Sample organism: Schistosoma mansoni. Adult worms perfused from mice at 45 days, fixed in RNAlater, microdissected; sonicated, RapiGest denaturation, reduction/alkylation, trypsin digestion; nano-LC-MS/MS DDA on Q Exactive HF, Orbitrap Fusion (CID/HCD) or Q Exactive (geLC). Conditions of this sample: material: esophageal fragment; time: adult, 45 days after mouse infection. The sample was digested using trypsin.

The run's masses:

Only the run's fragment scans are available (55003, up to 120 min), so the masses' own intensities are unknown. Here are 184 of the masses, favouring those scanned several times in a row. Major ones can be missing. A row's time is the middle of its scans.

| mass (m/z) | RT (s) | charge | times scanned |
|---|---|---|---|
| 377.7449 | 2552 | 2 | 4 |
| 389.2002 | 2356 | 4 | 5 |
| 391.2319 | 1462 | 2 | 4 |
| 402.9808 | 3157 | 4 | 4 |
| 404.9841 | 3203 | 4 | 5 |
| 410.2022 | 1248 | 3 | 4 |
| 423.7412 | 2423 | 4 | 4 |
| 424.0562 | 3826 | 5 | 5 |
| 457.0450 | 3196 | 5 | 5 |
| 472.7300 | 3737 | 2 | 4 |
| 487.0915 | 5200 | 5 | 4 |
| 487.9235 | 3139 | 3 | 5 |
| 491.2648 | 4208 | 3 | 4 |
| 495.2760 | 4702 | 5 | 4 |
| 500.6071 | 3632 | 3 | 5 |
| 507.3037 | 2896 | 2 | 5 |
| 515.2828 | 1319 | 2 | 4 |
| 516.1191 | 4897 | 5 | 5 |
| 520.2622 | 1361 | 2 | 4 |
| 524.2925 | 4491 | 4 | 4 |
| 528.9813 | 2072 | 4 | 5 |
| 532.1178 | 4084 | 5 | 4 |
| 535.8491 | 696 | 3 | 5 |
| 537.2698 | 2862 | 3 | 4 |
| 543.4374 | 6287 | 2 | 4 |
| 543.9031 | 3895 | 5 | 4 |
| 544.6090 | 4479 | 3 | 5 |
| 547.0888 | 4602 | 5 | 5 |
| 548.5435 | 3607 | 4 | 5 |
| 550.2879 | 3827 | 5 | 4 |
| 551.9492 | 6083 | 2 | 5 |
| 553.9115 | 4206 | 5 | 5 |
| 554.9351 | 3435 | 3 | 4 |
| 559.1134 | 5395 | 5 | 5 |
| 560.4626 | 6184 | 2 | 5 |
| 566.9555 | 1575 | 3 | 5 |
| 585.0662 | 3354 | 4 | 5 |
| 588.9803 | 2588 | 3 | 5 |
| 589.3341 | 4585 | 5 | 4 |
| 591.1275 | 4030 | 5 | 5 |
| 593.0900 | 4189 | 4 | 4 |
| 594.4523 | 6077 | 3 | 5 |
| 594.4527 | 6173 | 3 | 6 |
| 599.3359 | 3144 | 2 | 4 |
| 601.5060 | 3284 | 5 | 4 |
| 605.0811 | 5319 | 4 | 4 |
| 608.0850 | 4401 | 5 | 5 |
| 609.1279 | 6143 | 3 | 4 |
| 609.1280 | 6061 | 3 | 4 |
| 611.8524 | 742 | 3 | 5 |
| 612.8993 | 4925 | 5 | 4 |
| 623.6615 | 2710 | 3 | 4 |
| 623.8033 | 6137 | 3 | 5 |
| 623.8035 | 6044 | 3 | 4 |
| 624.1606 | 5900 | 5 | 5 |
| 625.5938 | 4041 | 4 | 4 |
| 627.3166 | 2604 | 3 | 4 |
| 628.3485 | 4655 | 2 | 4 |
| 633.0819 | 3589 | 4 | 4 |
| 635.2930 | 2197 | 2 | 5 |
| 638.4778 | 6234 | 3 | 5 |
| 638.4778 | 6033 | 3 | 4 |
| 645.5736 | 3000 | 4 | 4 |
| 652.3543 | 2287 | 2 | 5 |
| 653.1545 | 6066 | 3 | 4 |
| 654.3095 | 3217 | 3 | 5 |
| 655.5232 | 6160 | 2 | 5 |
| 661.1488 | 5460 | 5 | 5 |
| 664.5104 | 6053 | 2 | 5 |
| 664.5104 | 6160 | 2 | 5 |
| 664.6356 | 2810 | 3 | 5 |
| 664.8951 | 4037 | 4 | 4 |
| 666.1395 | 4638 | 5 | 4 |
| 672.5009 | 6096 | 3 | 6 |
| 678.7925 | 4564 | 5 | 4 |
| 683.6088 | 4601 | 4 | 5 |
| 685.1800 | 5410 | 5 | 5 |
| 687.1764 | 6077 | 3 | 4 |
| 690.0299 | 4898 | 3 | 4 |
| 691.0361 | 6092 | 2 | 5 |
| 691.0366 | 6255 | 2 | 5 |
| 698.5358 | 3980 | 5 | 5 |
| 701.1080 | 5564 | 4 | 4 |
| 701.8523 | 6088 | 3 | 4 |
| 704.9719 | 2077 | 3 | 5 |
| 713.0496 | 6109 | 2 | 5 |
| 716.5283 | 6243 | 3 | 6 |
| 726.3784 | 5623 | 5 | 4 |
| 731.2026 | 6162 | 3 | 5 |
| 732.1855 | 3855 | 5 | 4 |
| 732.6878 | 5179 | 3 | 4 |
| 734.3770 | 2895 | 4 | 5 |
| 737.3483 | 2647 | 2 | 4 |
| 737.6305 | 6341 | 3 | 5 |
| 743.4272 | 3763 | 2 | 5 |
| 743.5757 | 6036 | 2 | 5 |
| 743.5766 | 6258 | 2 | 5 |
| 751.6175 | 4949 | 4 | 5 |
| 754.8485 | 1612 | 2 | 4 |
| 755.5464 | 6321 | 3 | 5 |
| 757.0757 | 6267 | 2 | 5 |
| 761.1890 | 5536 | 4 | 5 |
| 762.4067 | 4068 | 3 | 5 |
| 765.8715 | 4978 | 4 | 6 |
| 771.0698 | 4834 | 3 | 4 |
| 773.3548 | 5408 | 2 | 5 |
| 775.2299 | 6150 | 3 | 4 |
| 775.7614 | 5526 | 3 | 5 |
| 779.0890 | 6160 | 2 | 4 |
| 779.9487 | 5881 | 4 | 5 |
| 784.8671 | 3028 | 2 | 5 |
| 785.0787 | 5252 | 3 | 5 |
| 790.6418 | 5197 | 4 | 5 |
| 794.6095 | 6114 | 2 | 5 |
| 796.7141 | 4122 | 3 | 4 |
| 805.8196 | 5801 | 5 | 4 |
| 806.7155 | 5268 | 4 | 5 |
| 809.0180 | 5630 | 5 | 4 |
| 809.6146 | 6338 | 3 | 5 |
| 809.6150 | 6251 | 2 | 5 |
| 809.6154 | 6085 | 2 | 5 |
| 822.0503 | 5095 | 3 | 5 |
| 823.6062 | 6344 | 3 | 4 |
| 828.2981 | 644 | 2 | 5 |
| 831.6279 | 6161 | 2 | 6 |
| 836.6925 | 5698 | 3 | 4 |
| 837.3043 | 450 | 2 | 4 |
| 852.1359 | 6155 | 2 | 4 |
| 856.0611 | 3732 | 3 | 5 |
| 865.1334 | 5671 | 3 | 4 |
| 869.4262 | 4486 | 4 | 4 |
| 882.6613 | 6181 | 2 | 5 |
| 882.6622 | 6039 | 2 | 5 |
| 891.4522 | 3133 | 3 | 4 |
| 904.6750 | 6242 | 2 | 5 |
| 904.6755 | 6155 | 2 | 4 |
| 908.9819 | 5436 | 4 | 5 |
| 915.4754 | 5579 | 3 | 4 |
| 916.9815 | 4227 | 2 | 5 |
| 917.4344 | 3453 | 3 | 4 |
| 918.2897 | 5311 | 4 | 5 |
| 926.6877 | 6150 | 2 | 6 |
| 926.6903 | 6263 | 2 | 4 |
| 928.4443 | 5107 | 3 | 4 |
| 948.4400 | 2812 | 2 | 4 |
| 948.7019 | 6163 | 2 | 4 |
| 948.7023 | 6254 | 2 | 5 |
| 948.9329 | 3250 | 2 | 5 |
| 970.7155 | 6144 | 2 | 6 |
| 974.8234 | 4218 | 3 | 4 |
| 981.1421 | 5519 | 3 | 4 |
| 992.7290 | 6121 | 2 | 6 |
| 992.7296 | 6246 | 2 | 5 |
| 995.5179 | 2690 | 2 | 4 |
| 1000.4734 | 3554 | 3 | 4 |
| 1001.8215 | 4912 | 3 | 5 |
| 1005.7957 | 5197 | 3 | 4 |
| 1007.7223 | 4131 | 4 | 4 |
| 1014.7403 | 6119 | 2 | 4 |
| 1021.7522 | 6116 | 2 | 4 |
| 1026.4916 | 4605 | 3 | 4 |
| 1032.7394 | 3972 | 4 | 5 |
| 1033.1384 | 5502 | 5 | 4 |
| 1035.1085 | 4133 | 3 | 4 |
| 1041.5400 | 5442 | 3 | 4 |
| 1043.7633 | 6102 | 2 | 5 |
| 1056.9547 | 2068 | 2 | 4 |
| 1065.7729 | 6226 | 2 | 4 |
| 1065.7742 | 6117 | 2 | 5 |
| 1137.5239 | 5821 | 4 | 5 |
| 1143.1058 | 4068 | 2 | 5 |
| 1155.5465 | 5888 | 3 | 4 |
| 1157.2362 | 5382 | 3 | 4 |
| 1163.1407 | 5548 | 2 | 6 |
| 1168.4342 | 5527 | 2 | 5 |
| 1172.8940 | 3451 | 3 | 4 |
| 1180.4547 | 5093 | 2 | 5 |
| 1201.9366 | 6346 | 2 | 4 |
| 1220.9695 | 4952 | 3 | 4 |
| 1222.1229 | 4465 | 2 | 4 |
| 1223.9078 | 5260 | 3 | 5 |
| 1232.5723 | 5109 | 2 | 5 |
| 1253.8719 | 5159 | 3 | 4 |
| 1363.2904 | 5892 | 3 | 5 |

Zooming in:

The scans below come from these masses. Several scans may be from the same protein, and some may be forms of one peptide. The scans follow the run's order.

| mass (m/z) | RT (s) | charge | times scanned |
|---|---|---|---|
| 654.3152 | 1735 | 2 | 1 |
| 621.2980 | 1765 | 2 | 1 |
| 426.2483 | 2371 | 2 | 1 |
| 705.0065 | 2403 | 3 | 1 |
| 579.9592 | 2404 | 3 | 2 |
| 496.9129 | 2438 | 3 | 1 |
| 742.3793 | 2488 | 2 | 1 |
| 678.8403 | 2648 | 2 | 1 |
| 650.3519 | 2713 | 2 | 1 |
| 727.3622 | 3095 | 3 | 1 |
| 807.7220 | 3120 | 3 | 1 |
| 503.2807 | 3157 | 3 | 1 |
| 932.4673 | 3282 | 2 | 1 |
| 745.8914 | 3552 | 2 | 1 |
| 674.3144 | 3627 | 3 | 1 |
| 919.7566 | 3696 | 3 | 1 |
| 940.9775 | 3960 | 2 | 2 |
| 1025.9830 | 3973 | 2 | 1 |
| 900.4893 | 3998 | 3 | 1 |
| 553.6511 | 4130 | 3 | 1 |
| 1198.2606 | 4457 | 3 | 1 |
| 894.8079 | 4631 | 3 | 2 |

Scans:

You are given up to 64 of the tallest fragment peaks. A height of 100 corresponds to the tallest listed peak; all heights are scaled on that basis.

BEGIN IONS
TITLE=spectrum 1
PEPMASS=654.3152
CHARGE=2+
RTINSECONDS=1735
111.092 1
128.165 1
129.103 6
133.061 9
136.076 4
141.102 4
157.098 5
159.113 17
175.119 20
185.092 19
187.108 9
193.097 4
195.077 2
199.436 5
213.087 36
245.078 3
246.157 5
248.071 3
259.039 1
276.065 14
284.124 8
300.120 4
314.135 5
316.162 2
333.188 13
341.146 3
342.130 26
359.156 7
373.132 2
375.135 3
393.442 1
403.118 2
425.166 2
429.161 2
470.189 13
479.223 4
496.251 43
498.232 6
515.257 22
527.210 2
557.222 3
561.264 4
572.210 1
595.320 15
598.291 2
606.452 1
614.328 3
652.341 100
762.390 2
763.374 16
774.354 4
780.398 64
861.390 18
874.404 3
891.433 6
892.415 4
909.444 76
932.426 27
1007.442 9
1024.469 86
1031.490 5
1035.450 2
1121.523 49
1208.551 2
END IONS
Peak labels: 652.341 -> y6, 1024.469 -> y9, 909.444 -> y8, 780.398 -> y7, 1121.523 -> y10, 496.251 -> y4, 213.087 -> internal-PD, 342.130 -> internal-PDE, 175.119 -> y1, 185.092 -> internal-SP, 159.113 -> a2, 763.374 -> y7-NH3, 595.320 -> y5, 333.188 -> y3, 470.189 -> internal-PDEQ, 187.108 -> b2, 1007.442 -> y9-NH3, 129.103 -> internal-GV-CO, 891.433 -> y8-H2O, 246.157 -> y2, 157.098 -> internal-GV, 300.120 -> internal-SPD, 136.076 -> imm Y, 479.223 -> y4-NH3, 561.264 -> y10++, 892.415 -> y8-NH3, 245.078 -> internal-DE, 1208.551 -> y11, 762.390 -> y7-H2O, 316.162 -> y3-NH3, 527.210 -> internal-PDEQG, 429.161 -> internal-SPDE, 373.132 -> internal-DEQ
Peptide candidates:
1. VSPDEQGVYSAR (0.99)
Source protein: Titin (A0A5K4F423)
Likely also present: DC(+57.02)VASC(+57.02)VPQDR [z=2] - 276.065 -> b2, 375.135 -> b3, 515.257 -> y4, 614.328 -> y5, 774.354 -> y6, 861.390 -> y7, 932.426 -> y8, 1031.490 -> y9

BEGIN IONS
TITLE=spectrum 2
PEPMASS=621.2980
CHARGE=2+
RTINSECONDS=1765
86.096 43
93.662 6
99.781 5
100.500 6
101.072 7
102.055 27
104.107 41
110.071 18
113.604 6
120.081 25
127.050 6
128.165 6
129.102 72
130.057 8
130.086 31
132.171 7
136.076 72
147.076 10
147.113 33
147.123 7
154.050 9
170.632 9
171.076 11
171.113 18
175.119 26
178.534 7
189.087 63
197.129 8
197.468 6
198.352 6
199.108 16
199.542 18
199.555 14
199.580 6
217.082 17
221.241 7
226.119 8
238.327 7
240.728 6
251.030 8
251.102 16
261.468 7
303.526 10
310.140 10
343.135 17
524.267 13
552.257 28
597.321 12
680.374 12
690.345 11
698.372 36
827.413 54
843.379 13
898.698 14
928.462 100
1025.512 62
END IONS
Peak labels: 928.462 -> y8, 136.076 -> imm Y, 129.102 -> y1-H2O, 189.087 -> a2, 1025.512 -> y9, 827.413 -> y7, 86.096 -> imm L/I, 698.372 -> y6, 147.113 -> y1, 130.086 -> y1-NH3, 102.055 -> imm E, 171.113 -> internal-PT-CO, 217.082 -> b2, 251.102 -> internal-YS, 199.108 -> internal-PT, 597.321 -> y5
Peptide candidates:
1. SEPTETYSSIK (0.99)
Source protein: Titin (A0A5K4F423)

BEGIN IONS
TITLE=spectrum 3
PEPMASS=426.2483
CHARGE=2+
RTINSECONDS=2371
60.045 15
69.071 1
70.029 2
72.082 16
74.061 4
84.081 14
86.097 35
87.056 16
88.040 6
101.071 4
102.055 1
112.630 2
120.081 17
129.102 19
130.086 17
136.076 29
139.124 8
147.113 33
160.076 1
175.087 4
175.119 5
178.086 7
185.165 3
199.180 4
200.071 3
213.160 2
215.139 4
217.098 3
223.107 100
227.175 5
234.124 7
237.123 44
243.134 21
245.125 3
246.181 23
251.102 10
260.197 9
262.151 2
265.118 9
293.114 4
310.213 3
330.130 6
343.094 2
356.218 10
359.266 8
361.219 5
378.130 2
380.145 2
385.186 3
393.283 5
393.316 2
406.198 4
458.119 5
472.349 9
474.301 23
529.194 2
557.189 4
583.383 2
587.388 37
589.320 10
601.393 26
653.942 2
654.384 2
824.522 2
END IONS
Peak labels: 223.107 -> a2, 86.097 -> imm L/I, 147.113 -> y1, 136.076 -> imm Y, 601.393 -> y5, 246.181 -> y2, 243.134 -> internal-EL, 129.102 -> y1-H2O, 130.086 -> y1-NH3, 72.082 -> imm V, 60.045 -> a1, 84.081 -> imm K-NH3, 356.218 -> internal-ELI, 251.102 -> b2, 472.349 -> y4, 265.118 -> internal-YE-CO, 359.266 -> y3, 227.175 -> internal-LI, 215.139 -> internal-EL-CO, 293.114 -> internal-YE, 199.180 -> internal-LI-CO, 406.198 -> internal-YEL, 185.165 -> internal-IV-CO, 583.383 -> y5-H2O, 213.160 -> internal-IV, 380.145 -> b3, 102.055 -> imm E
Peptide candidates:
1. SYELIVK (0.99)
Source protein: Titin (A0A5K4F423)

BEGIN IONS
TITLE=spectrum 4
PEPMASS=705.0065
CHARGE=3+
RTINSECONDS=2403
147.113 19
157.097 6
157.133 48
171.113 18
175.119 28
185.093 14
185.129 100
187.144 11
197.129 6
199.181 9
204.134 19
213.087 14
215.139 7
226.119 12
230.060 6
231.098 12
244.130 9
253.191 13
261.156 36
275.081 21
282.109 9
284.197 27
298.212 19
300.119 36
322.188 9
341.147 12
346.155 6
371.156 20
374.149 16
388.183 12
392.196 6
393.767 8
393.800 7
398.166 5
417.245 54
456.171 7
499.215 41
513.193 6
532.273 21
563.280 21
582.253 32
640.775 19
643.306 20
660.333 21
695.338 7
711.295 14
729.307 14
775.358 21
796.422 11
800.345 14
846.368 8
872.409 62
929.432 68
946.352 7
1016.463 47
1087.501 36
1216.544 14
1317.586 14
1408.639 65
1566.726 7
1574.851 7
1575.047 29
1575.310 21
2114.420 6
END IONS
Peak labels: 185.129 -> b2, 929.432 -> y9, 872.409 -> y8, 417.245 -> y4, 157.133 -> a2, 1016.463 -> y10, 499.215 -> internal-PSDAQ, 261.156 -> y2, 1087.501 -> y11, 300.119 -> internal-PSD, 532.273 -> y5, 775.358 -> y7, 660.333 -> y6, 371.156 -> internal-PSDA, 643.306 -> y6-NH3, 298.212 -> b3, 147.113 -> y1, 1216.544 -> y12, 185.093 -> internal-PS, 213.087 -> internal-PD, 1317.586 -> y13, 388.183 -> y7++, 231.098 -> internal-TE, 341.147 -> internal-PDQ, 796.422 -> b8, 282.109 -> internal-PSD-H2O, 244.130 -> y2-NH3, 456.171 -> internal-PDQD, 157.097 -> internal-GV, 513.193 -> internal-PDQDG, 398.166 -> internal-GPDQ
Peptide candidates:
1. IAIPSDAQTEASGPDQDGVNK (0.99)
Source protein: Titin (A0A5K4F423)

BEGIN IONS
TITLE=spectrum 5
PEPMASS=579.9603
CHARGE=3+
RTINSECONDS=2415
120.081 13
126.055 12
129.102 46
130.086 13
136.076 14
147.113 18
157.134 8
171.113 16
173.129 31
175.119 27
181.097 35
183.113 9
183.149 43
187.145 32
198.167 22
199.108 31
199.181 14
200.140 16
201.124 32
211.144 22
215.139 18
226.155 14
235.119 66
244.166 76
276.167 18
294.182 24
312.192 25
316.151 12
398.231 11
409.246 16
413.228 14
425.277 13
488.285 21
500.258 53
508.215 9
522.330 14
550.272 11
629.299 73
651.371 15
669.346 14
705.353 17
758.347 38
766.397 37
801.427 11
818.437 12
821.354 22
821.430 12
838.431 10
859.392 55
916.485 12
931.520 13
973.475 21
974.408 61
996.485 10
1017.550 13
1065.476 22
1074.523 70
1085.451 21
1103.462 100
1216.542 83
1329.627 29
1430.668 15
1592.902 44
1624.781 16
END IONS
Peak labels: 1103.462 -> y9, 1216.542 -> y10, 629.299 -> y5, 974.408 -> y8, 859.392 -> y7, 500.258 -> y4, 183.149 -> a2, 758.347 -> y6, 181.097 -> internal-PT-H2O, 187.145 -> internal-TL-CO, 199.108 -> internal-PT, 1329.627 -> y11, 175.119 -> y1, 312.192 -> internal-PTL, 294.182 -> internal-PTL-H2O, 211.144 -> b2, 1085.451 -> y9-H2O, 215.139 -> internal-TL, 276.167 -> y2, 409.246 -> b4, 171.113 -> internal-PT-CO, 1624.781 -> y14, 651.371 -> internal-PPTLLE, 1430.668 -> y12, 413.228 -> y3, 522.330 -> b5, 669.346 -> internal-PTLLED, 425.277 -> internal-PTLL
Peptide candidates:
1. IPPTLLEDTEESHTR (0.99)
Source protein: Titin (A0A5K4F423)

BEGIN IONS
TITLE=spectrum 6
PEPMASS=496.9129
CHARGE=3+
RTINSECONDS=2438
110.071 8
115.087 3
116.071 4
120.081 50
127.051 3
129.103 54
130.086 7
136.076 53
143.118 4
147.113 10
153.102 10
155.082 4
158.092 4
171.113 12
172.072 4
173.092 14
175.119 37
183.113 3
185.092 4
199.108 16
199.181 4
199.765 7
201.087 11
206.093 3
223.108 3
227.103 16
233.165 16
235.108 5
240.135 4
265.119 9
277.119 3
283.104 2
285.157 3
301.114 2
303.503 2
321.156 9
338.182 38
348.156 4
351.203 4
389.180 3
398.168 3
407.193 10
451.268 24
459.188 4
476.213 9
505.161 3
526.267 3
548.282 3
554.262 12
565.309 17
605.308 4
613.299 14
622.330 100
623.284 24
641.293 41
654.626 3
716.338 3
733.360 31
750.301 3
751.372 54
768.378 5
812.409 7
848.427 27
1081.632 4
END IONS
Peak labels: 622.330 -> y5, 751.372 -> y6, 136.076 -> imm Y, 120.081 -> imm F, 641.293 -> b5, 338.182 -> y2, 175.119 -> y1, 733.360 -> y6-H2O, 848.427 -> y7, 451.268 -> y3, 623.284 -> b5-H2O, 565.309 -> y4, 199.108 -> internal-PE-CO, 227.103 -> internal-PE, 613.299 -> a5, 554.262 -> b4, 407.193 -> b3, 235.108 -> internal-FS, 605.308 -> y5-NH3, 172.072 -> internal-GN, 185.092 -> internal-SP, 158.092 -> y1-NH3, 398.168 -> internal-PEGN, 526.267 -> a4, 285.157 -> internal-GNI, 548.282 -> y4-NH3, 389.180 -> b3-H2O, 301.114 -> internal-EGN, 283.104 -> internal-EGN-H2O
Peptide candidates:
1. KYDFSPEGNIYR (0.90)
Source protein: Titin (A0A5K4F423)

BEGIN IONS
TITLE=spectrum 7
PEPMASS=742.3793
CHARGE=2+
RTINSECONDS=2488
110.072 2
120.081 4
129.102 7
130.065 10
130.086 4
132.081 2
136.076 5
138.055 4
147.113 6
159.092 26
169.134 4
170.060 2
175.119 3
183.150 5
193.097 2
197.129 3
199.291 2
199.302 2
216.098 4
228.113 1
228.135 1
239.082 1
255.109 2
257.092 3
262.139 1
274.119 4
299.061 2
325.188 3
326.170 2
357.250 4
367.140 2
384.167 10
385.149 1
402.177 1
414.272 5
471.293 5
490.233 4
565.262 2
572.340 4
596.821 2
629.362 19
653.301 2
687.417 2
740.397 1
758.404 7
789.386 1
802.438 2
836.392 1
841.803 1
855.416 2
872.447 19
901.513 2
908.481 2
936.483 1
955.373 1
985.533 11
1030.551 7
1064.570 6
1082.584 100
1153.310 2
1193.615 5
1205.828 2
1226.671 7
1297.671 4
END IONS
Peak labels: 1082.584 -> y11, 159.092 -> imm W, 872.447 -> y9, 629.362 -> y7, 985.533 -> y10, 384.167 -> b3-H2O, 129.102 -> y1-H2O, 758.404 -> y8, 1064.570 -> y11-H2O, 147.113 -> y1, 471.293 -> y5, 414.272 -> y4, 1193.615 -> y12-NH3, 1297.671 -> y13, 572.340 -> y6, 357.250 -> y3, 130.086 -> y1-NH3, 274.119 -> b2, 216.098 -> internal-SQ, 325.188 -> internal-PLN, 596.821 -> y12-H2O++, 385.149 -> b3-NH3, 740.397 -> y8-H2O, 228.135 -> internal-LN, 402.177 -> b3
Peptide candidates:
1. WSQPLNEGTGGPIK (0.99)
Source protein: Titin (A0A5K4F423)

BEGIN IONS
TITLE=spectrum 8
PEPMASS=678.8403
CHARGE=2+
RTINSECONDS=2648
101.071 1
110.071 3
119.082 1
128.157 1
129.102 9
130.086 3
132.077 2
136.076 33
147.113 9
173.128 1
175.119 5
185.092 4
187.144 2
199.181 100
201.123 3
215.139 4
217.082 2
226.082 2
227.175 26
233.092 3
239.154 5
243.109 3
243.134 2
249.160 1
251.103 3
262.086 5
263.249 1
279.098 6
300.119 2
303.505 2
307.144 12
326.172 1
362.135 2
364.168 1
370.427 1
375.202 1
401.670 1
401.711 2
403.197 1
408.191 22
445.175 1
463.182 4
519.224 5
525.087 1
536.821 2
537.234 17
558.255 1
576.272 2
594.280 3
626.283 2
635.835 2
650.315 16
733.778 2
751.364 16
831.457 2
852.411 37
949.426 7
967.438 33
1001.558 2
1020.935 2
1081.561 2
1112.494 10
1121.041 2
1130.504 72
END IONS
Peak labels: 199.181 -> a2, 1130.504 -> y9, 852.411 -> y7, 136.076 -> imm Y, 967.438 -> y8, 227.175 -> b2, 408.191 -> y3, 537.234 -> y4, 751.364 -> y6, 650.315 -> y5, 307.144 -> y2, 1112.494 -> y9-H2O, 129.102 -> y1-H2O, 147.113 -> y1, 949.426 -> y8-H2O, 279.098 -> internal-YD, 519.224 -> y4-H2O, 262.086 -> internal-TC(+57.02), 215.139 -> internal-TL, 130.086 -> y1-NH3, 251.103 -> internal-YD-CO, 187.144 -> internal-TL-CO, 217.082 -> internal-DT, 243.134 -> internal-LE
Peptide candidates:
1. LIYDTTLETC(+57.02)K (0.99)
Source protein: Titin (A0A5K4F423)

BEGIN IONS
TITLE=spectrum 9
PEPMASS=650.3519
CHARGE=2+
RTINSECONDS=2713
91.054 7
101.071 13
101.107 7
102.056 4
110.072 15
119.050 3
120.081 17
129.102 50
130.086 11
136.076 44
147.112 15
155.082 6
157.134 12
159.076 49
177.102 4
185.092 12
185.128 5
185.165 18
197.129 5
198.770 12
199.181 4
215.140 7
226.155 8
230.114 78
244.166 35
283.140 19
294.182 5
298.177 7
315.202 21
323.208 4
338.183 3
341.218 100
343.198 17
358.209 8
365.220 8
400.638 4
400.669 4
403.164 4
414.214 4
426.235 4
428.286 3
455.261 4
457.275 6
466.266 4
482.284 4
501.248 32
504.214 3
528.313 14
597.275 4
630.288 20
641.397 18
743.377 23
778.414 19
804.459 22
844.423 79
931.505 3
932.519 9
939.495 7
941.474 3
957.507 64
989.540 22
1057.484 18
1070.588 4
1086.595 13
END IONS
Peak labels: 341.218 -> y3, 844.423 -> y7, 230.114 -> b3, 957.507 -> y8, 129.102 -> y1-H2O, 159.076 -> b2, 244.166 -> y2, 501.248 -> y4, 743.377 -> y6, 315.202 -> a4, 630.288 -> y5, 343.198 -> b4, 147.112 -> y1, 157.134 -> internal-AI-CO, 130.086 -> y1-NH3, 226.155 -> y2-H2O, 939.495 -> y8-H2O, 215.140 -> internal-LT, 101.107 -> imm K, 197.129 -> internal-LT-H2O, 185.128 -> internal-AI, 403.164 -> internal-IEC(+57.02), 323.208 -> y3-H2O, 1070.588 -> y9, 102.056 -> imm E, 941.474 -> b9-H2O, 504.214 -> internal-TIEC(+57.02)
Peptide candidates:
1. TGAILTIEC(+57.02)PPK (0.99)
Source protein: Titin (A0A5K4F423)
Likely also present: IVPGQYLAVNPK [z=2] - 358.209 -> y3, 457.275 -> y4, 528.313 -> y5, 641.397 -> y6, 804.459 -> y7, 932.519 -> y8, 989.540 -> y9, 1086.595 -> y10

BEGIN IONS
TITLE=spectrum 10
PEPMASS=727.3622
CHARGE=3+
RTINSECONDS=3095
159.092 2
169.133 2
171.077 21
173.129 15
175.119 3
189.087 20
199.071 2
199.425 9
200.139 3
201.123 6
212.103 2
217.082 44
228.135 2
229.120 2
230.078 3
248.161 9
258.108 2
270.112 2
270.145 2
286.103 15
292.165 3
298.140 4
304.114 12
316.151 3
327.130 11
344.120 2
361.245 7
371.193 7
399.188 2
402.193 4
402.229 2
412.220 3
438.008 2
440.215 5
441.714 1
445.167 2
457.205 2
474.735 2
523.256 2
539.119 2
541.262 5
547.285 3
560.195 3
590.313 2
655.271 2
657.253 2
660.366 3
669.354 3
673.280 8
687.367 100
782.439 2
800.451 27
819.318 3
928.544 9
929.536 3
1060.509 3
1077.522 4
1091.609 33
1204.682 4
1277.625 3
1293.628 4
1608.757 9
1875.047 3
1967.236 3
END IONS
Peak labels: 687.367 -> y6, 217.082 -> b2, 1091.609 -> y9, 800.451 -> y7, 189.087 -> a2, 173.129 -> internal-SL-CO, 286.103 -> b3-H2O, 304.114 -> b3, 327.130 -> internal-PND, 928.544 -> y8, 248.161 -> y2, 361.245 -> y3, 201.123 -> internal-SL, 541.262 -> internal-PNDLT, 440.215 -> internal-IPND, 298.140 -> internal-DSL-H2O, 316.151 -> internal-DSL, 669.354 -> y6-H2O, 200.139 -> internal-NI-CO, 230.078 -> internal-ND, 292.165 -> internal-YK, 344.120 -> internal-NDN, 782.439 -> y7-H2O, 445.167 -> internal-TNDN, 199.071 -> b2-H2O, 229.120 -> internal-LD, 212.103 -> internal-PN, 590.313 -> y5, 228.135 -> internal-NI, 399.188 -> b4-H2O, 457.205 -> internal-NDNI
Peptide candidates:
1. TDSLDTNDNIYKIPNDLTK (0.99)
Source protein: Titin (A0A5K4F423)

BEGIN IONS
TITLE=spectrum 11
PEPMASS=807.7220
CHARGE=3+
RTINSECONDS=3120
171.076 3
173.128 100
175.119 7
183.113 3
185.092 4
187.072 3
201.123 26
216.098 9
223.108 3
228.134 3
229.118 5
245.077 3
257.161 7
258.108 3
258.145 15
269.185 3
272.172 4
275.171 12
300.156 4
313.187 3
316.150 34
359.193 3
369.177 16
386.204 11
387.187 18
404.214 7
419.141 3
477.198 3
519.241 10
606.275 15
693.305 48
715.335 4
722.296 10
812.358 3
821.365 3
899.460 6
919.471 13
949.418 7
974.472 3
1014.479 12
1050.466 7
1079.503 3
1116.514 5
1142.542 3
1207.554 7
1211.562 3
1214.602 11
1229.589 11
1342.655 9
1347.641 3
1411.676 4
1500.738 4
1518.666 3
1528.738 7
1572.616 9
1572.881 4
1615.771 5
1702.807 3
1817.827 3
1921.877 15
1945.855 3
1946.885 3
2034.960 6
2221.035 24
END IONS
Peak labels: 173.128 -> a2, 693.305 -> y6, 316.150 -> b3, 201.123 -> b2, 2221.035 -> y19, 387.187 -> b4, 369.177 -> b4-H2O, 606.275 -> y5, 1921.877 -> y16, 258.145 -> y2-NH3, 919.471 -> y8, 275.171 -> y2, 1214.602 -> b11, 386.204 -> y3-H2O, 519.241 -> y4, 1342.655 -> b12, 257.161 -> y2-H2O, 1207.554 -> y10, 404.214 -> y3, 2034.960 -> y17, 1615.771 -> b14, 229.118 -> internal-ID, 300.156 -> internal-IDA, 183.113 -> b2-H2O, 245.077 -> internal-DE, 187.072 -> internal-DA, 1079.503 -> y9, 419.141 -> internal-SSDE, 258.108 -> internal-EQ, 228.134 -> internal-LN, 359.193 -> a4
Peptide candidates:
1. SIDALNIDRTDQC(+57.02)LLSSDEQK (0.99)
Source protein: Titin (A0A5K4F423)

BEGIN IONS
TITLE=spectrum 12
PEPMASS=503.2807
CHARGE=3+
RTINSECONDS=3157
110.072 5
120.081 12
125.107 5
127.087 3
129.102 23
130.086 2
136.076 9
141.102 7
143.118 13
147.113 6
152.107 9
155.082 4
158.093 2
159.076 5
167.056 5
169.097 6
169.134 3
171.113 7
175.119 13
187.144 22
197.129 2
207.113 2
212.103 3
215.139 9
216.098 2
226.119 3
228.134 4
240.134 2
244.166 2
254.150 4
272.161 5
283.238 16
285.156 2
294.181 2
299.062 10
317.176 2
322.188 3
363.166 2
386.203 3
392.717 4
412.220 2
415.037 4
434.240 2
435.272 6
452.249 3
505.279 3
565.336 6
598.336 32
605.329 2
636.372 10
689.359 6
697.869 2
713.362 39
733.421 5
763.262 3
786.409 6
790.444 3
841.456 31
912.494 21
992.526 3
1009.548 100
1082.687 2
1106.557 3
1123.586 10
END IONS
Peak labels: 1009.548 -> y8, 713.362 -> y5, 598.336 -> y4, 841.456 -> y6, 187.144 -> a2, 912.494 -> y7, 175.119 -> y1, 143.118 -> internal-GL-CO, 120.081 -> imm F, 1123.586 -> y9, 215.139 -> b2, 136.076 -> imm Y, 171.113 -> internal-GL, 141.102 -> internal-PA-CO, 435.272 -> y3, 689.359 -> y12-NH3++, 169.097 -> internal-PA, 272.161 -> b3, 159.076 -> internal-TG, 228.134 -> internal-LN, 254.150 -> b3-H2O, 212.103 -> internal-NP, 1106.557 -> y9-NH3, 386.203 -> internal-TGLN, 505.279 -> y8++, 322.188 -> y2, 992.526 -> y8-NH3, 197.129 -> b2-H2O, 158.093 -> y1-NH3, 285.156 -> internal-GLN, 412.220 -> internal-PAKD, 697.869 -> y12++, 244.166 -> a3
Peptide candidates:
1. LTGLNPAKDYLFR (0.99)
Source protein: Titin (A0A5K4F423)
Likely also present: YKEALLGPALGTFK [z=3] - 147.113 -> y1, 294.181 -> y2, 452.249 -> y4, 565.336 -> y5, 605.329 -> b5, 636.372 -> y6, 733.421 -> y7, 790.444 -> y8

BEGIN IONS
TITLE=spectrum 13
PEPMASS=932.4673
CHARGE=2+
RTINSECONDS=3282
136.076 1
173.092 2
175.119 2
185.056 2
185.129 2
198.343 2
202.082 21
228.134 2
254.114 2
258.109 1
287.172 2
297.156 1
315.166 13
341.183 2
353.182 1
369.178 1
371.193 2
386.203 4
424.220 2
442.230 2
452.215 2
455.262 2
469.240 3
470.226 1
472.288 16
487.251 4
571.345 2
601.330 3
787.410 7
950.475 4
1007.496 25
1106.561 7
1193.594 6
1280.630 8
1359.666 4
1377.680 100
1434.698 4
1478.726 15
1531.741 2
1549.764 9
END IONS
Peak labels: 1377.680 -> y12, 1007.496 -> y8, 202.082 -> b2, 472.288 -> y4, 1478.726 -> y13, 315.166 -> b3, 1549.764 -> y14, 1280.630 -> y11, 787.410 -> y6, 1106.561 -> y9, 1193.594 -> y10, 386.203 -> b4, 487.251 -> b5, 950.475 -> y7, 1359.666 -> y12-H2O, 601.330 -> y5, 469.240 -> b5-H2O, 175.119 -> y1, 173.092 -> internal-AT, 185.056 -> b2-NH3, 185.129 -> internal-LA, 287.172 -> a3, 1531.741 -> y14-H2O, 371.193 -> internal-PSSV, 455.262 -> y4-NH3, 228.134 -> internal-NL, 136.076 -> imm Y, 470.226 -> b5-NH3, 369.178 -> b4-NH3, 297.156 -> b3-H2O
Peptide candidates:
1. SNLATPSSVGYWEPVTR (0.99)
Source protein: Titin (A0A5K4F423)

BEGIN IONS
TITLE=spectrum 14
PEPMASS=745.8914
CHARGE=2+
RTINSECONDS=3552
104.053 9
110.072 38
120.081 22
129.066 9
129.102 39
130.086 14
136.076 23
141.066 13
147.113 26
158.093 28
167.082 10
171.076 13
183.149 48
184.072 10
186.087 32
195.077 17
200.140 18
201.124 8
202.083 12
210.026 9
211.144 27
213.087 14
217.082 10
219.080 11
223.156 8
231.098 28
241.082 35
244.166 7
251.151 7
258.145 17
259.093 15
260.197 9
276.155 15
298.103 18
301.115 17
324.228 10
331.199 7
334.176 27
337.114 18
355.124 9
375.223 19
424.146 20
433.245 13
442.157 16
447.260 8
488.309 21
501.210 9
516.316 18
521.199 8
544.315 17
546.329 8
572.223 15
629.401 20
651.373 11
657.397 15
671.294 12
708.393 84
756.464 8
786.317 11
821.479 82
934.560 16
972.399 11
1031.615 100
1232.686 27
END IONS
Peak labels: 1031.615 -> y9, 708.393 -> y6, 821.479 -> y7, 183.149 -> internal-PI-CO, 129.102 -> y1-H2O, 241.082 -> b2-H2O, 231.098 -> a2, 211.144 -> internal-PI, 1232.686 -> y12, 334.176 -> internal-IGY, 147.113 -> y1, 136.076 -> imm Y, 488.309 -> y4, 375.223 -> y3, 516.316 -> y9++, 298.103 -> b3-H2O, 258.145 -> y2-H2O, 544.315 -> internal-PIIGY, 934.560 -> y8, 442.157 -> b5-H2O, 259.093 -> b2, 657.397 -> internal-PIIGYL, 276.155 -> y2, 130.086 -> y1-NH3, 433.245 -> internal-GYLV, 202.083 -> internal-GGS, 651.373 -> y5, 184.072 -> internal-GGS-H2O, 324.228 -> internal-PII, 355.124 -> b4-H2O, 447.260 -> internal-IIGY
Peptide candidates:
1. EEGGSPIIGYLVEK (0.99)
Source protein: Titin (A0A5K4F423)

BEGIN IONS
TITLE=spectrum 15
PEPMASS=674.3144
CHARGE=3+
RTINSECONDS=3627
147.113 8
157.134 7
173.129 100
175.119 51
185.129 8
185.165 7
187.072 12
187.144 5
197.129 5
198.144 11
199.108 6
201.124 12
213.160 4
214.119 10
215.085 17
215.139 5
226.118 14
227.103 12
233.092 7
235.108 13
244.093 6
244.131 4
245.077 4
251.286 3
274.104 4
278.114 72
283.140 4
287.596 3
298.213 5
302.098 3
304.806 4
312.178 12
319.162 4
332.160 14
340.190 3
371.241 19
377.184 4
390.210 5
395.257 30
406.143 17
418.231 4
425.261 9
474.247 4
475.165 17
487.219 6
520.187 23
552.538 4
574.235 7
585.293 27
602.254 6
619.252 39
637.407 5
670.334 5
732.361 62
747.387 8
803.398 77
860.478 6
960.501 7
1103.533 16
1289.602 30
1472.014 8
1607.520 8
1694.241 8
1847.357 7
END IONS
Peak labels: 803.398 -> y6, 278.114 -> internal-YN, 732.361 -> y5, 175.119 -> y1, 619.252 -> b5, 585.293 -> y4, 520.187 -> b4, 406.143 -> b3, 215.085 -> a2, 1103.533 -> y9, 187.072 -> internal-GE, 312.178 -> y2, 214.119 -> internal-NV, 425.261 -> y3, 185.165 -> internal-VI-CO, 244.093 -> internal-GEG, 213.160 -> internal-VI, 377.184 -> internal-VYN, 244.131 -> internal-DK, 302.098 -> internal-EGD
Peptide candidates:
1. C(+39.99)VYNVIGEGDKAFC(+57.02)IHR (0.70)
Source protein: Titin (A0A5K4F423), if the peptide is right

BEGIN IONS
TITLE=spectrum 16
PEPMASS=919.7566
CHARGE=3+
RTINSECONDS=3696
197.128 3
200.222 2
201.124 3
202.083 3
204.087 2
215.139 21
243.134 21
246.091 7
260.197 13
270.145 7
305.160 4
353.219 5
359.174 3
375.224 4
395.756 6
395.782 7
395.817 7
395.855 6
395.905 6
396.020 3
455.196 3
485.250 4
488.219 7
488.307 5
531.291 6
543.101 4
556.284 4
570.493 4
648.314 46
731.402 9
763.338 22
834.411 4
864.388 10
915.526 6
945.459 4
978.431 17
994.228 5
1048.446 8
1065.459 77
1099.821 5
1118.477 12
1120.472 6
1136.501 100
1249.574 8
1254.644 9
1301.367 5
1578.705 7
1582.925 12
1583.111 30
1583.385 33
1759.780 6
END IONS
Peak labels: 1136.501 -> y9, 1065.459 -> y8, 648.314 -> y4, 763.338 -> y5, 215.139 -> a2, 243.134 -> b2, 978.431 -> y7, 864.388 -> y6, 1249.574 -> y10, 246.091 -> internal-MN, 488.219 -> b4, 485.250 -> y3, 305.160 -> y2-NH3, 359.174 -> internal-MNI, 202.083 -> internal-NS, 201.124 -> internal-SL
Peptide candidates:
1. LEMNITDKETMNSLASNTDYYFR at M+1 (0.95)
Source protein: Titin (A0A5K4F423)

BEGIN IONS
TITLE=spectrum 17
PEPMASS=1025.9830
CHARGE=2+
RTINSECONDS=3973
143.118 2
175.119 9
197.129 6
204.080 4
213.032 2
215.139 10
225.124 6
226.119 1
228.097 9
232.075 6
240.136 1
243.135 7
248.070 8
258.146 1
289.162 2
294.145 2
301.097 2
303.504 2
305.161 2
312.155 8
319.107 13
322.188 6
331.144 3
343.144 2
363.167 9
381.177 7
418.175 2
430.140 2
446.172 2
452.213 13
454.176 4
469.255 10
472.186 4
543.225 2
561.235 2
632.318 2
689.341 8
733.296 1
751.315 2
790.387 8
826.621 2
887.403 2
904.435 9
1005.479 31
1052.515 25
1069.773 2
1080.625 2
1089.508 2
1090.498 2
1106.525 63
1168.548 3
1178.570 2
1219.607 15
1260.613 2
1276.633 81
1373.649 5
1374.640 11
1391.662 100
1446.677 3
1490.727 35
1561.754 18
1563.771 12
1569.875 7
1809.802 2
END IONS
Peak labels: 1391.662 -> y12, 1276.633 -> y11, 1106.525 -> y9, 1490.727 -> y13, 1005.479 -> y8, 1561.754 -> y14, 1219.607 -> y10, 319.107 -> internal-SC(+57.02)A, 1374.640 -> y12-NH3, 469.255 -> y3, 215.139 -> a2, 175.119 -> y1, 904.435 -> y7, 790.387 -> y6, 248.070 -> internal-SC(+57.02), 312.155 -> b3-H2O, 689.341 -> y5, 243.135 -> b2, 232.075 -> internal-C(+57.02)A, 225.124 -> b2-H2O, 322.188 -> y2, 1373.649 -> y12-H2O, 472.186 -> b4-H2O, 204.080 -> internal-C(+57.02)A-CO, 331.144 -> internal-C(+57.02)AV, 543.225 -> b5-H2O, 1089.508 -> y9-NH3, 887.403 -> y7-NH3, 632.318 -> y4, 561.235 -> b5, 446.172 -> internal-C(+57.02)AVD, 418.175 -> internal-SC(+57.02)AV, 301.097 -> internal-SC(+57.02)A-H2O, 305.161 -> y2-NH3
Peptide candidates:
1. ELSC(+57.02)AVDGLTTNTGYFFR (0.99)
Source protein: Titin (A0A5K4F423)

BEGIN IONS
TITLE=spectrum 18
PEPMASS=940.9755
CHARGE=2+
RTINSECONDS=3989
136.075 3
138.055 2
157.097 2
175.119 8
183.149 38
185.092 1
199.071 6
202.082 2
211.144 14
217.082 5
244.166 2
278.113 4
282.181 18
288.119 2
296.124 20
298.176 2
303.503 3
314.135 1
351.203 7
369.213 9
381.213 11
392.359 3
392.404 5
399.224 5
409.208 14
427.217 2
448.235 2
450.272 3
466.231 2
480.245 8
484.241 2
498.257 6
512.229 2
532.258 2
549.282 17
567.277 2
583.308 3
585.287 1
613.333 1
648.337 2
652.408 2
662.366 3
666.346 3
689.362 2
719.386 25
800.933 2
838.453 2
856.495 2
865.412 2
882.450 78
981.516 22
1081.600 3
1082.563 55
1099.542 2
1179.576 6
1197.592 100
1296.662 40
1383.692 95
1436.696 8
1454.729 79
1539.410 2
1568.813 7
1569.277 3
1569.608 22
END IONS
Peak labels: 1197.592 -> y10, 1383.692 -> y12, 1454.729 -> y13, 882.450 -> y7, 1082.563 -> y9, 1296.662 -> y11, 183.149 -> internal-PI-CO, 719.386 -> y6, 981.516 -> y8, 296.124 -> b3-H2O, 282.181 -> internal-PIA, 549.282 -> y4, 211.144 -> internal-PI, 409.208 -> b4-H2O, 369.213 -> internal-SPIA, 175.119 -> y1, 480.245 -> b5-H2O, 1179.576 -> y10-H2O, 199.071 -> b2-H2O, 498.257 -> b5, 399.224 -> a4, 217.082 -> b2, 662.366 -> y5, 136.075 -> imm Y, 666.346 -> b7-H2O, 583.308 -> internal-PIASVD, 567.277 -> b6-H2O, 532.258 -> y4-NH3, 448.235 -> y3, 157.097 -> internal-SP-CO, 298.176 -> internal-SPI, 427.217 -> b4, 185.092 -> internal-SP, 314.135 -> b3, 585.287 -> b6
Peptide candidates:
1. ESPIASVDTVYGLTC(+57.02)LR (0.99)
Source protein: Titin (A0A5K4F423)

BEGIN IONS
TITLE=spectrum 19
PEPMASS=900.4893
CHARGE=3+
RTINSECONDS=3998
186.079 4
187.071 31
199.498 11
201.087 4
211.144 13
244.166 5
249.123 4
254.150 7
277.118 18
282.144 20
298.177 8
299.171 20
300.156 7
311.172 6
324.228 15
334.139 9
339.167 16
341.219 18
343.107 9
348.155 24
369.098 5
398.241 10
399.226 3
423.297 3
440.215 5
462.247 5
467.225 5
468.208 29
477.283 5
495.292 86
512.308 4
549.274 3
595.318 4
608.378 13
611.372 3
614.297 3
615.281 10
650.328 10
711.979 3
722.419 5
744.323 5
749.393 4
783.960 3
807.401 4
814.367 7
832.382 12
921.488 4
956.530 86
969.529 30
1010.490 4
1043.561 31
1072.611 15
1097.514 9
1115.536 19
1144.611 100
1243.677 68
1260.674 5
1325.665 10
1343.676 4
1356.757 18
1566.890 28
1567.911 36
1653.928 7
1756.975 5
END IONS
Peak labels: 1144.611 -> y11, 956.530 -> y9, 495.292 -> y5, 1243.677 -> y12, 187.071 -> internal-GE, 1043.561 -> y10, 468.208 -> b5-NH3, 1566.890 -> y15, 348.155 -> internal-FEA, 282.144 -> b3-NH3, 299.171 -> b3, 1115.536 -> b11-H2O, 1356.757 -> y13, 277.118 -> internal-EF, 341.219 -> y3, 339.167 -> b4-NH3, 324.228 -> internal-PLL, 608.378 -> y6, 211.144 -> internal-PL, 832.382 -> b8, 398.241 -> y4, 1325.665 -> b13-H2O, 615.281 -> b6-NH3, 334.139 -> internal-GEF, 298.177 -> internal-SPL, 1653.928 -> y16, 814.367 -> b8-H2O, 300.156 -> internal-IGE, 722.419 -> y7, 744.323 -> b7-NH3, 462.247 -> internal-PHNL, 244.166 -> y2, 467.225 -> b5-H2O, 1343.676 -> b13, 249.123 -> internal-EF-CO, 201.087 -> internal-EA, 614.297 -> b6-H2O, 611.372 -> internal-PLLVTS, 783.960 -> y15++, 423.297 -> internal-PLLV, 399.226 -> internal-ITSP
Peptide candidates:
1. QGIGEFEAITSPLLVTSPHNLPGPPK (0.99)
Source protein: Titin (A0A5K4F423)

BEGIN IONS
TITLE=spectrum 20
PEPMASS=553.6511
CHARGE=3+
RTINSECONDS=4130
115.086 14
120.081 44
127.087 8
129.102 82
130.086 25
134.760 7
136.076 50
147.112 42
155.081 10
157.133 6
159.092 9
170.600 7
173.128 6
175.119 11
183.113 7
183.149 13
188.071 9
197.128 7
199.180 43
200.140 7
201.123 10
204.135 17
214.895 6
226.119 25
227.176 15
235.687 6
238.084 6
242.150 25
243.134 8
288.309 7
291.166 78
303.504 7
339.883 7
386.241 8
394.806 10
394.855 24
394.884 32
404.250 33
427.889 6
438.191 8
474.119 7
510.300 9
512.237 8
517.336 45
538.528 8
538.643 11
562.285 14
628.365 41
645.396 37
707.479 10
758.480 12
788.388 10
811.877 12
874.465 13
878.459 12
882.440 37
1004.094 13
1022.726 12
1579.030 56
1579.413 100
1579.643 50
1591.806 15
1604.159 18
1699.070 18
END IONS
Peak labels: 129.102 -> y1-H2O, 291.166 -> y3, 136.076 -> imm Y, 517.336 -> y5, 199.180 -> a2, 147.112 -> y1, 628.365 -> y6-NH3, 645.396 -> y6, 404.250 -> y4, 130.086 -> y1-NH3, 204.135 -> y2, 227.176 -> b2, 562.285 -> b5, 758.480 -> y7, 386.241 -> y4-H2O
Peptide candidates:
1. ILYDGPLEIQLISGK (0.99)
Source protein: Titin (A0A5K4F423)

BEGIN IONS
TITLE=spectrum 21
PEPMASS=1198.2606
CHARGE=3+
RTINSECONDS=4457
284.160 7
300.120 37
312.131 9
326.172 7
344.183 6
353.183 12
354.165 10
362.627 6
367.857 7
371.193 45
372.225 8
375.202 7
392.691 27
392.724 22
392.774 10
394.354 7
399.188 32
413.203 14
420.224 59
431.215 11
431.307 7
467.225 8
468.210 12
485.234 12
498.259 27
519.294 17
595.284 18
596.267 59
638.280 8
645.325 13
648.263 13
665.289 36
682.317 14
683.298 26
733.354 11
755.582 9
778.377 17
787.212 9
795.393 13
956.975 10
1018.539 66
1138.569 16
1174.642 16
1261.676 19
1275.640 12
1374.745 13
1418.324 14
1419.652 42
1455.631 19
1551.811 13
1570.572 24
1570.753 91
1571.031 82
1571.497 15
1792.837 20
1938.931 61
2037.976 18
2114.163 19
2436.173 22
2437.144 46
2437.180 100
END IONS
Peak labels: 2437.180 -> y21, 1018.539 -> y9, 420.224 -> y3, 596.267 -> b5-NH3, 371.193 -> b3, 300.120 -> internal-PSD, 399.188 -> internal-PSDV, 498.259 -> internal-PSDVV, 683.298 -> b6-NH3, 1261.676 -> y11, 595.284 -> b5-H2O, 519.294 -> y4, 1138.569 -> b10-H2O, 1174.642 -> y10, 413.203 -> internal-LPSD, 682.317 -> b6-H2O, 795.393 -> b7-H2O, 645.325 -> internal-PSDVVF, 1374.745 -> y12, 1275.640 -> y22++, 353.183 -> b3-H2O, 485.234 -> b4, 468.210 -> b4-NH3, 431.215 -> internal-SITE, 354.165 -> b3-NH3, 467.225 -> b4-H2O, 326.172 -> internal-ITE-H2O, 344.183 -> internal-ITE
Peptide candidates:
1. QLENQSITELPSDVVFEC(+57.02)ELSRPGMTLVWSK (0.90)
Source protein: Titin (A0A5K4F423)

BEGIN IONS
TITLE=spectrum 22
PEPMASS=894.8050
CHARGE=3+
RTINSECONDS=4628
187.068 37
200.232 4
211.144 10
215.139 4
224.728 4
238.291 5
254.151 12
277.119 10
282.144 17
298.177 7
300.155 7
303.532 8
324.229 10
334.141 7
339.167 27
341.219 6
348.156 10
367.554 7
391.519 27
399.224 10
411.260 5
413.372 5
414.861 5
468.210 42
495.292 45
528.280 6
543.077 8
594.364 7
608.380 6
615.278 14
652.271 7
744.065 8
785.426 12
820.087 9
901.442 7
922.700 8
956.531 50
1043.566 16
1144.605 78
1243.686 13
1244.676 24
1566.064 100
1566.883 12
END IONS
Against scan 19, the neutral mass is about 17.05 Da lighter. Shared peaks include that scan's y3, y5, y6, y9, y10, y11, y12 and y15.
Peak labels: 1144.605 -> y11, 956.531 -> y9, 495.292 -> y5, 468.210 -> b5, 339.167 -> b4, 282.144 -> b3, 1043.566 -> y10, 615.278 -> b6, 1243.686 -> y12, 254.151 -> a3, 1566.883 -> y15, 211.144 -> internal-PL, 324.229 -> internal-PLL, 348.156 -> internal-FEA, 277.119 -> internal-EF, 399.224 -> internal-ITSP, 298.177 -> internal-SPL, 334.141 -> internal-GEF, 300.155 -> internal-IGE, 341.219 -> y3, 608.380 -> y6, 411.260 -> internal-SPLL, 215.139 -> internal-IT
Peptide candidates:
1. (-17.03)-QGIGEFEAITSPLLVTSPHNLPGPPK (0.90)
Source protein: Titin (A0A5K4F423)

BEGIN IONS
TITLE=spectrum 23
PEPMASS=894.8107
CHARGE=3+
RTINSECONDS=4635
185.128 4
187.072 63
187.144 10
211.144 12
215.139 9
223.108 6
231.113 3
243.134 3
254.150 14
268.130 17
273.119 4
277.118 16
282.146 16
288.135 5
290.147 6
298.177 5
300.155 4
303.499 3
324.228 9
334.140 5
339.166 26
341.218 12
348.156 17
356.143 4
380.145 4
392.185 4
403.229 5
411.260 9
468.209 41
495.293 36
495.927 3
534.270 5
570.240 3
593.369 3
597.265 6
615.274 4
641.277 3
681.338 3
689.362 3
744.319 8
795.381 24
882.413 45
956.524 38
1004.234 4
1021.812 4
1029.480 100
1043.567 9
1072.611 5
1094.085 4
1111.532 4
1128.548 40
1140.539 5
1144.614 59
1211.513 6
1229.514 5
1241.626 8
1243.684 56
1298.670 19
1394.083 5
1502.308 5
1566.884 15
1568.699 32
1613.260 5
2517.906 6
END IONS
Same precursor as scan 22 and at about the same time. Recurring here: that scan's b6, y3, y5, y9, y10, y11, y12 and y15.
Peak labels: 1029.480 -> b10, 187.072 -> internal-GE, 1144.614 -> y11, 1243.684 -> y12, 468.209 -> b5, 956.524 -> y9, 495.293 -> y5, 339.166 -> b4, 348.156 -> internal-FEA, 277.118 -> internal-EF, 282.146 -> b3, 1566.884 -> y15, 254.150 -> a3, 211.144 -> internal-PL, 341.218 -> y3, 1043.567 -> y10, 324.228 -> internal-PLL, 411.260 -> internal-SPLL, 744.319 -> b7, 597.265 -> b6-H2O, 298.177 -> internal-SPL, 334.140 -> internal-GEF, 300.155 -> internal-IGE, 615.274 -> b6, 185.128 -> internal-AI
Peptide candidates:
1. (-17.03)-QGIGEFEAITSPLLVTSPHNLPGPPK (0.99)
Source protein: Titin (A0A5K4F423)
Likely also present: LTPSTPEEVDASSELVFSNFMIDR [z=3] - 215.139 -> b2, 290.147 -> y2, 403.229 -> y3, 534.270 -> y4, 681.338 -> y5, 795.381 -> y6, 882.413 -> y7, 1128.548 -> y9, 1140.539 -> b11, 1241.626 -> y10

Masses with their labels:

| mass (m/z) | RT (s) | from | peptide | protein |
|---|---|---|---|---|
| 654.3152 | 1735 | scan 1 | VSPDEQGVYSAR | Titin (A0A5K4F423) |
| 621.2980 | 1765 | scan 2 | SEPTETYSSIK | Titin (A0A5K4F423) |
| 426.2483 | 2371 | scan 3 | SYELIVK | Titin (A0A5K4F423) |
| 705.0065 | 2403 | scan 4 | IAIPSDAQTEASGPDQDGVNK | Titin (A0A5K4F423) |
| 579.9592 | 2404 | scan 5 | IPPTLLEDTEESHTR | Titin (A0A5K4F423) |
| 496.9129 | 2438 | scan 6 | KYDFSPEGNIYR | Titin (A0A5K4F423) |
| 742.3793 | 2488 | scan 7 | WSQPLNEGTGGPIK | Titin (A0A5K4F423) |
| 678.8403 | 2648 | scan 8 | LIYDTTLETC(+57.02)K | Titin (A0A5K4F423) |
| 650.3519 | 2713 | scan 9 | TGAILTIEC(+57.02)PPK | Titin (A0A5K4F423) |
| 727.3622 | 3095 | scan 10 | TDSLDTNDNIYKIPNDLTK | Titin (A0A5K4F423) |
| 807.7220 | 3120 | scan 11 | SIDALNIDRTDQC(+57.02)LLSSDEQK | Titin (A0A5K4F423) |
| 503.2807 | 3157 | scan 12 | LTGLNPAKDYLFR | Titin (A0A5K4F423) |
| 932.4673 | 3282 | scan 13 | SNLATPSSVGYWEPVTR | Titin (A0A5K4F423) |
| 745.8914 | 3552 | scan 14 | EEGGSPIIGYLVEK | Titin (A0A5K4F423) |
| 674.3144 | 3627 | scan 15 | C(+39.99)VYNVIGEGDKAFC(+57.02)IHR (uncertain) | Titin (A0A5K4F423), if the peptide is right |
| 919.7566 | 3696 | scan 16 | LEMNITDKETMNSLASNTDYYFR at M+1 | Titin (A0A5K4F423) |
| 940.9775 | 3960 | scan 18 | ESPIASVDTVYGLTC(+57.02)LR | Titin (A0A5K4F423) |
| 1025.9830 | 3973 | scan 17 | ELSC(+57.02)AVDGLTTNTGYFFR | Titin (A0A5K4F423) |
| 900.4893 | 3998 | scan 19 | QGIGEFEAITSPLLVTSPHNLPGPPK | Titin (A0A5K4F423) |
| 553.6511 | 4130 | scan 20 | ILYDGPLEIQLISGK | Titin (A0A5K4F423) |
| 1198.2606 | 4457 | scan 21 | QLENQSITELPSDVVFEC(+57.02)ELSRPGMTLVWSK | Titin (A0A5K4F423) |
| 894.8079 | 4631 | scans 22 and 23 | (-17.03)-QGIGEFEAITSPLLVTSPHNLPGPPK | Titin (A0A5K4F423) |

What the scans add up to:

- Scans 1, 2, 3, 4, 5, 6, 7, 8, 9, 10, 11, 12, 13, 14, 16, 17, 18, 19, 20, 21, 22 and 23: 20 peptides of Titin (A0A5K4F423). These scans cover residues 1773-1800, 1884-1895, 1926-1940, 2077-2118, 2128-2138, 2148-2158, 2194-2214, 2296-2312, 2349-2374, 2490-2503, 2532-2544, 2574-2604, 2637-2648, 2655-2681, 2713-2729, 2791-2804 and 2821-2838 of its 8564 residues. Scan 15 may belong here too.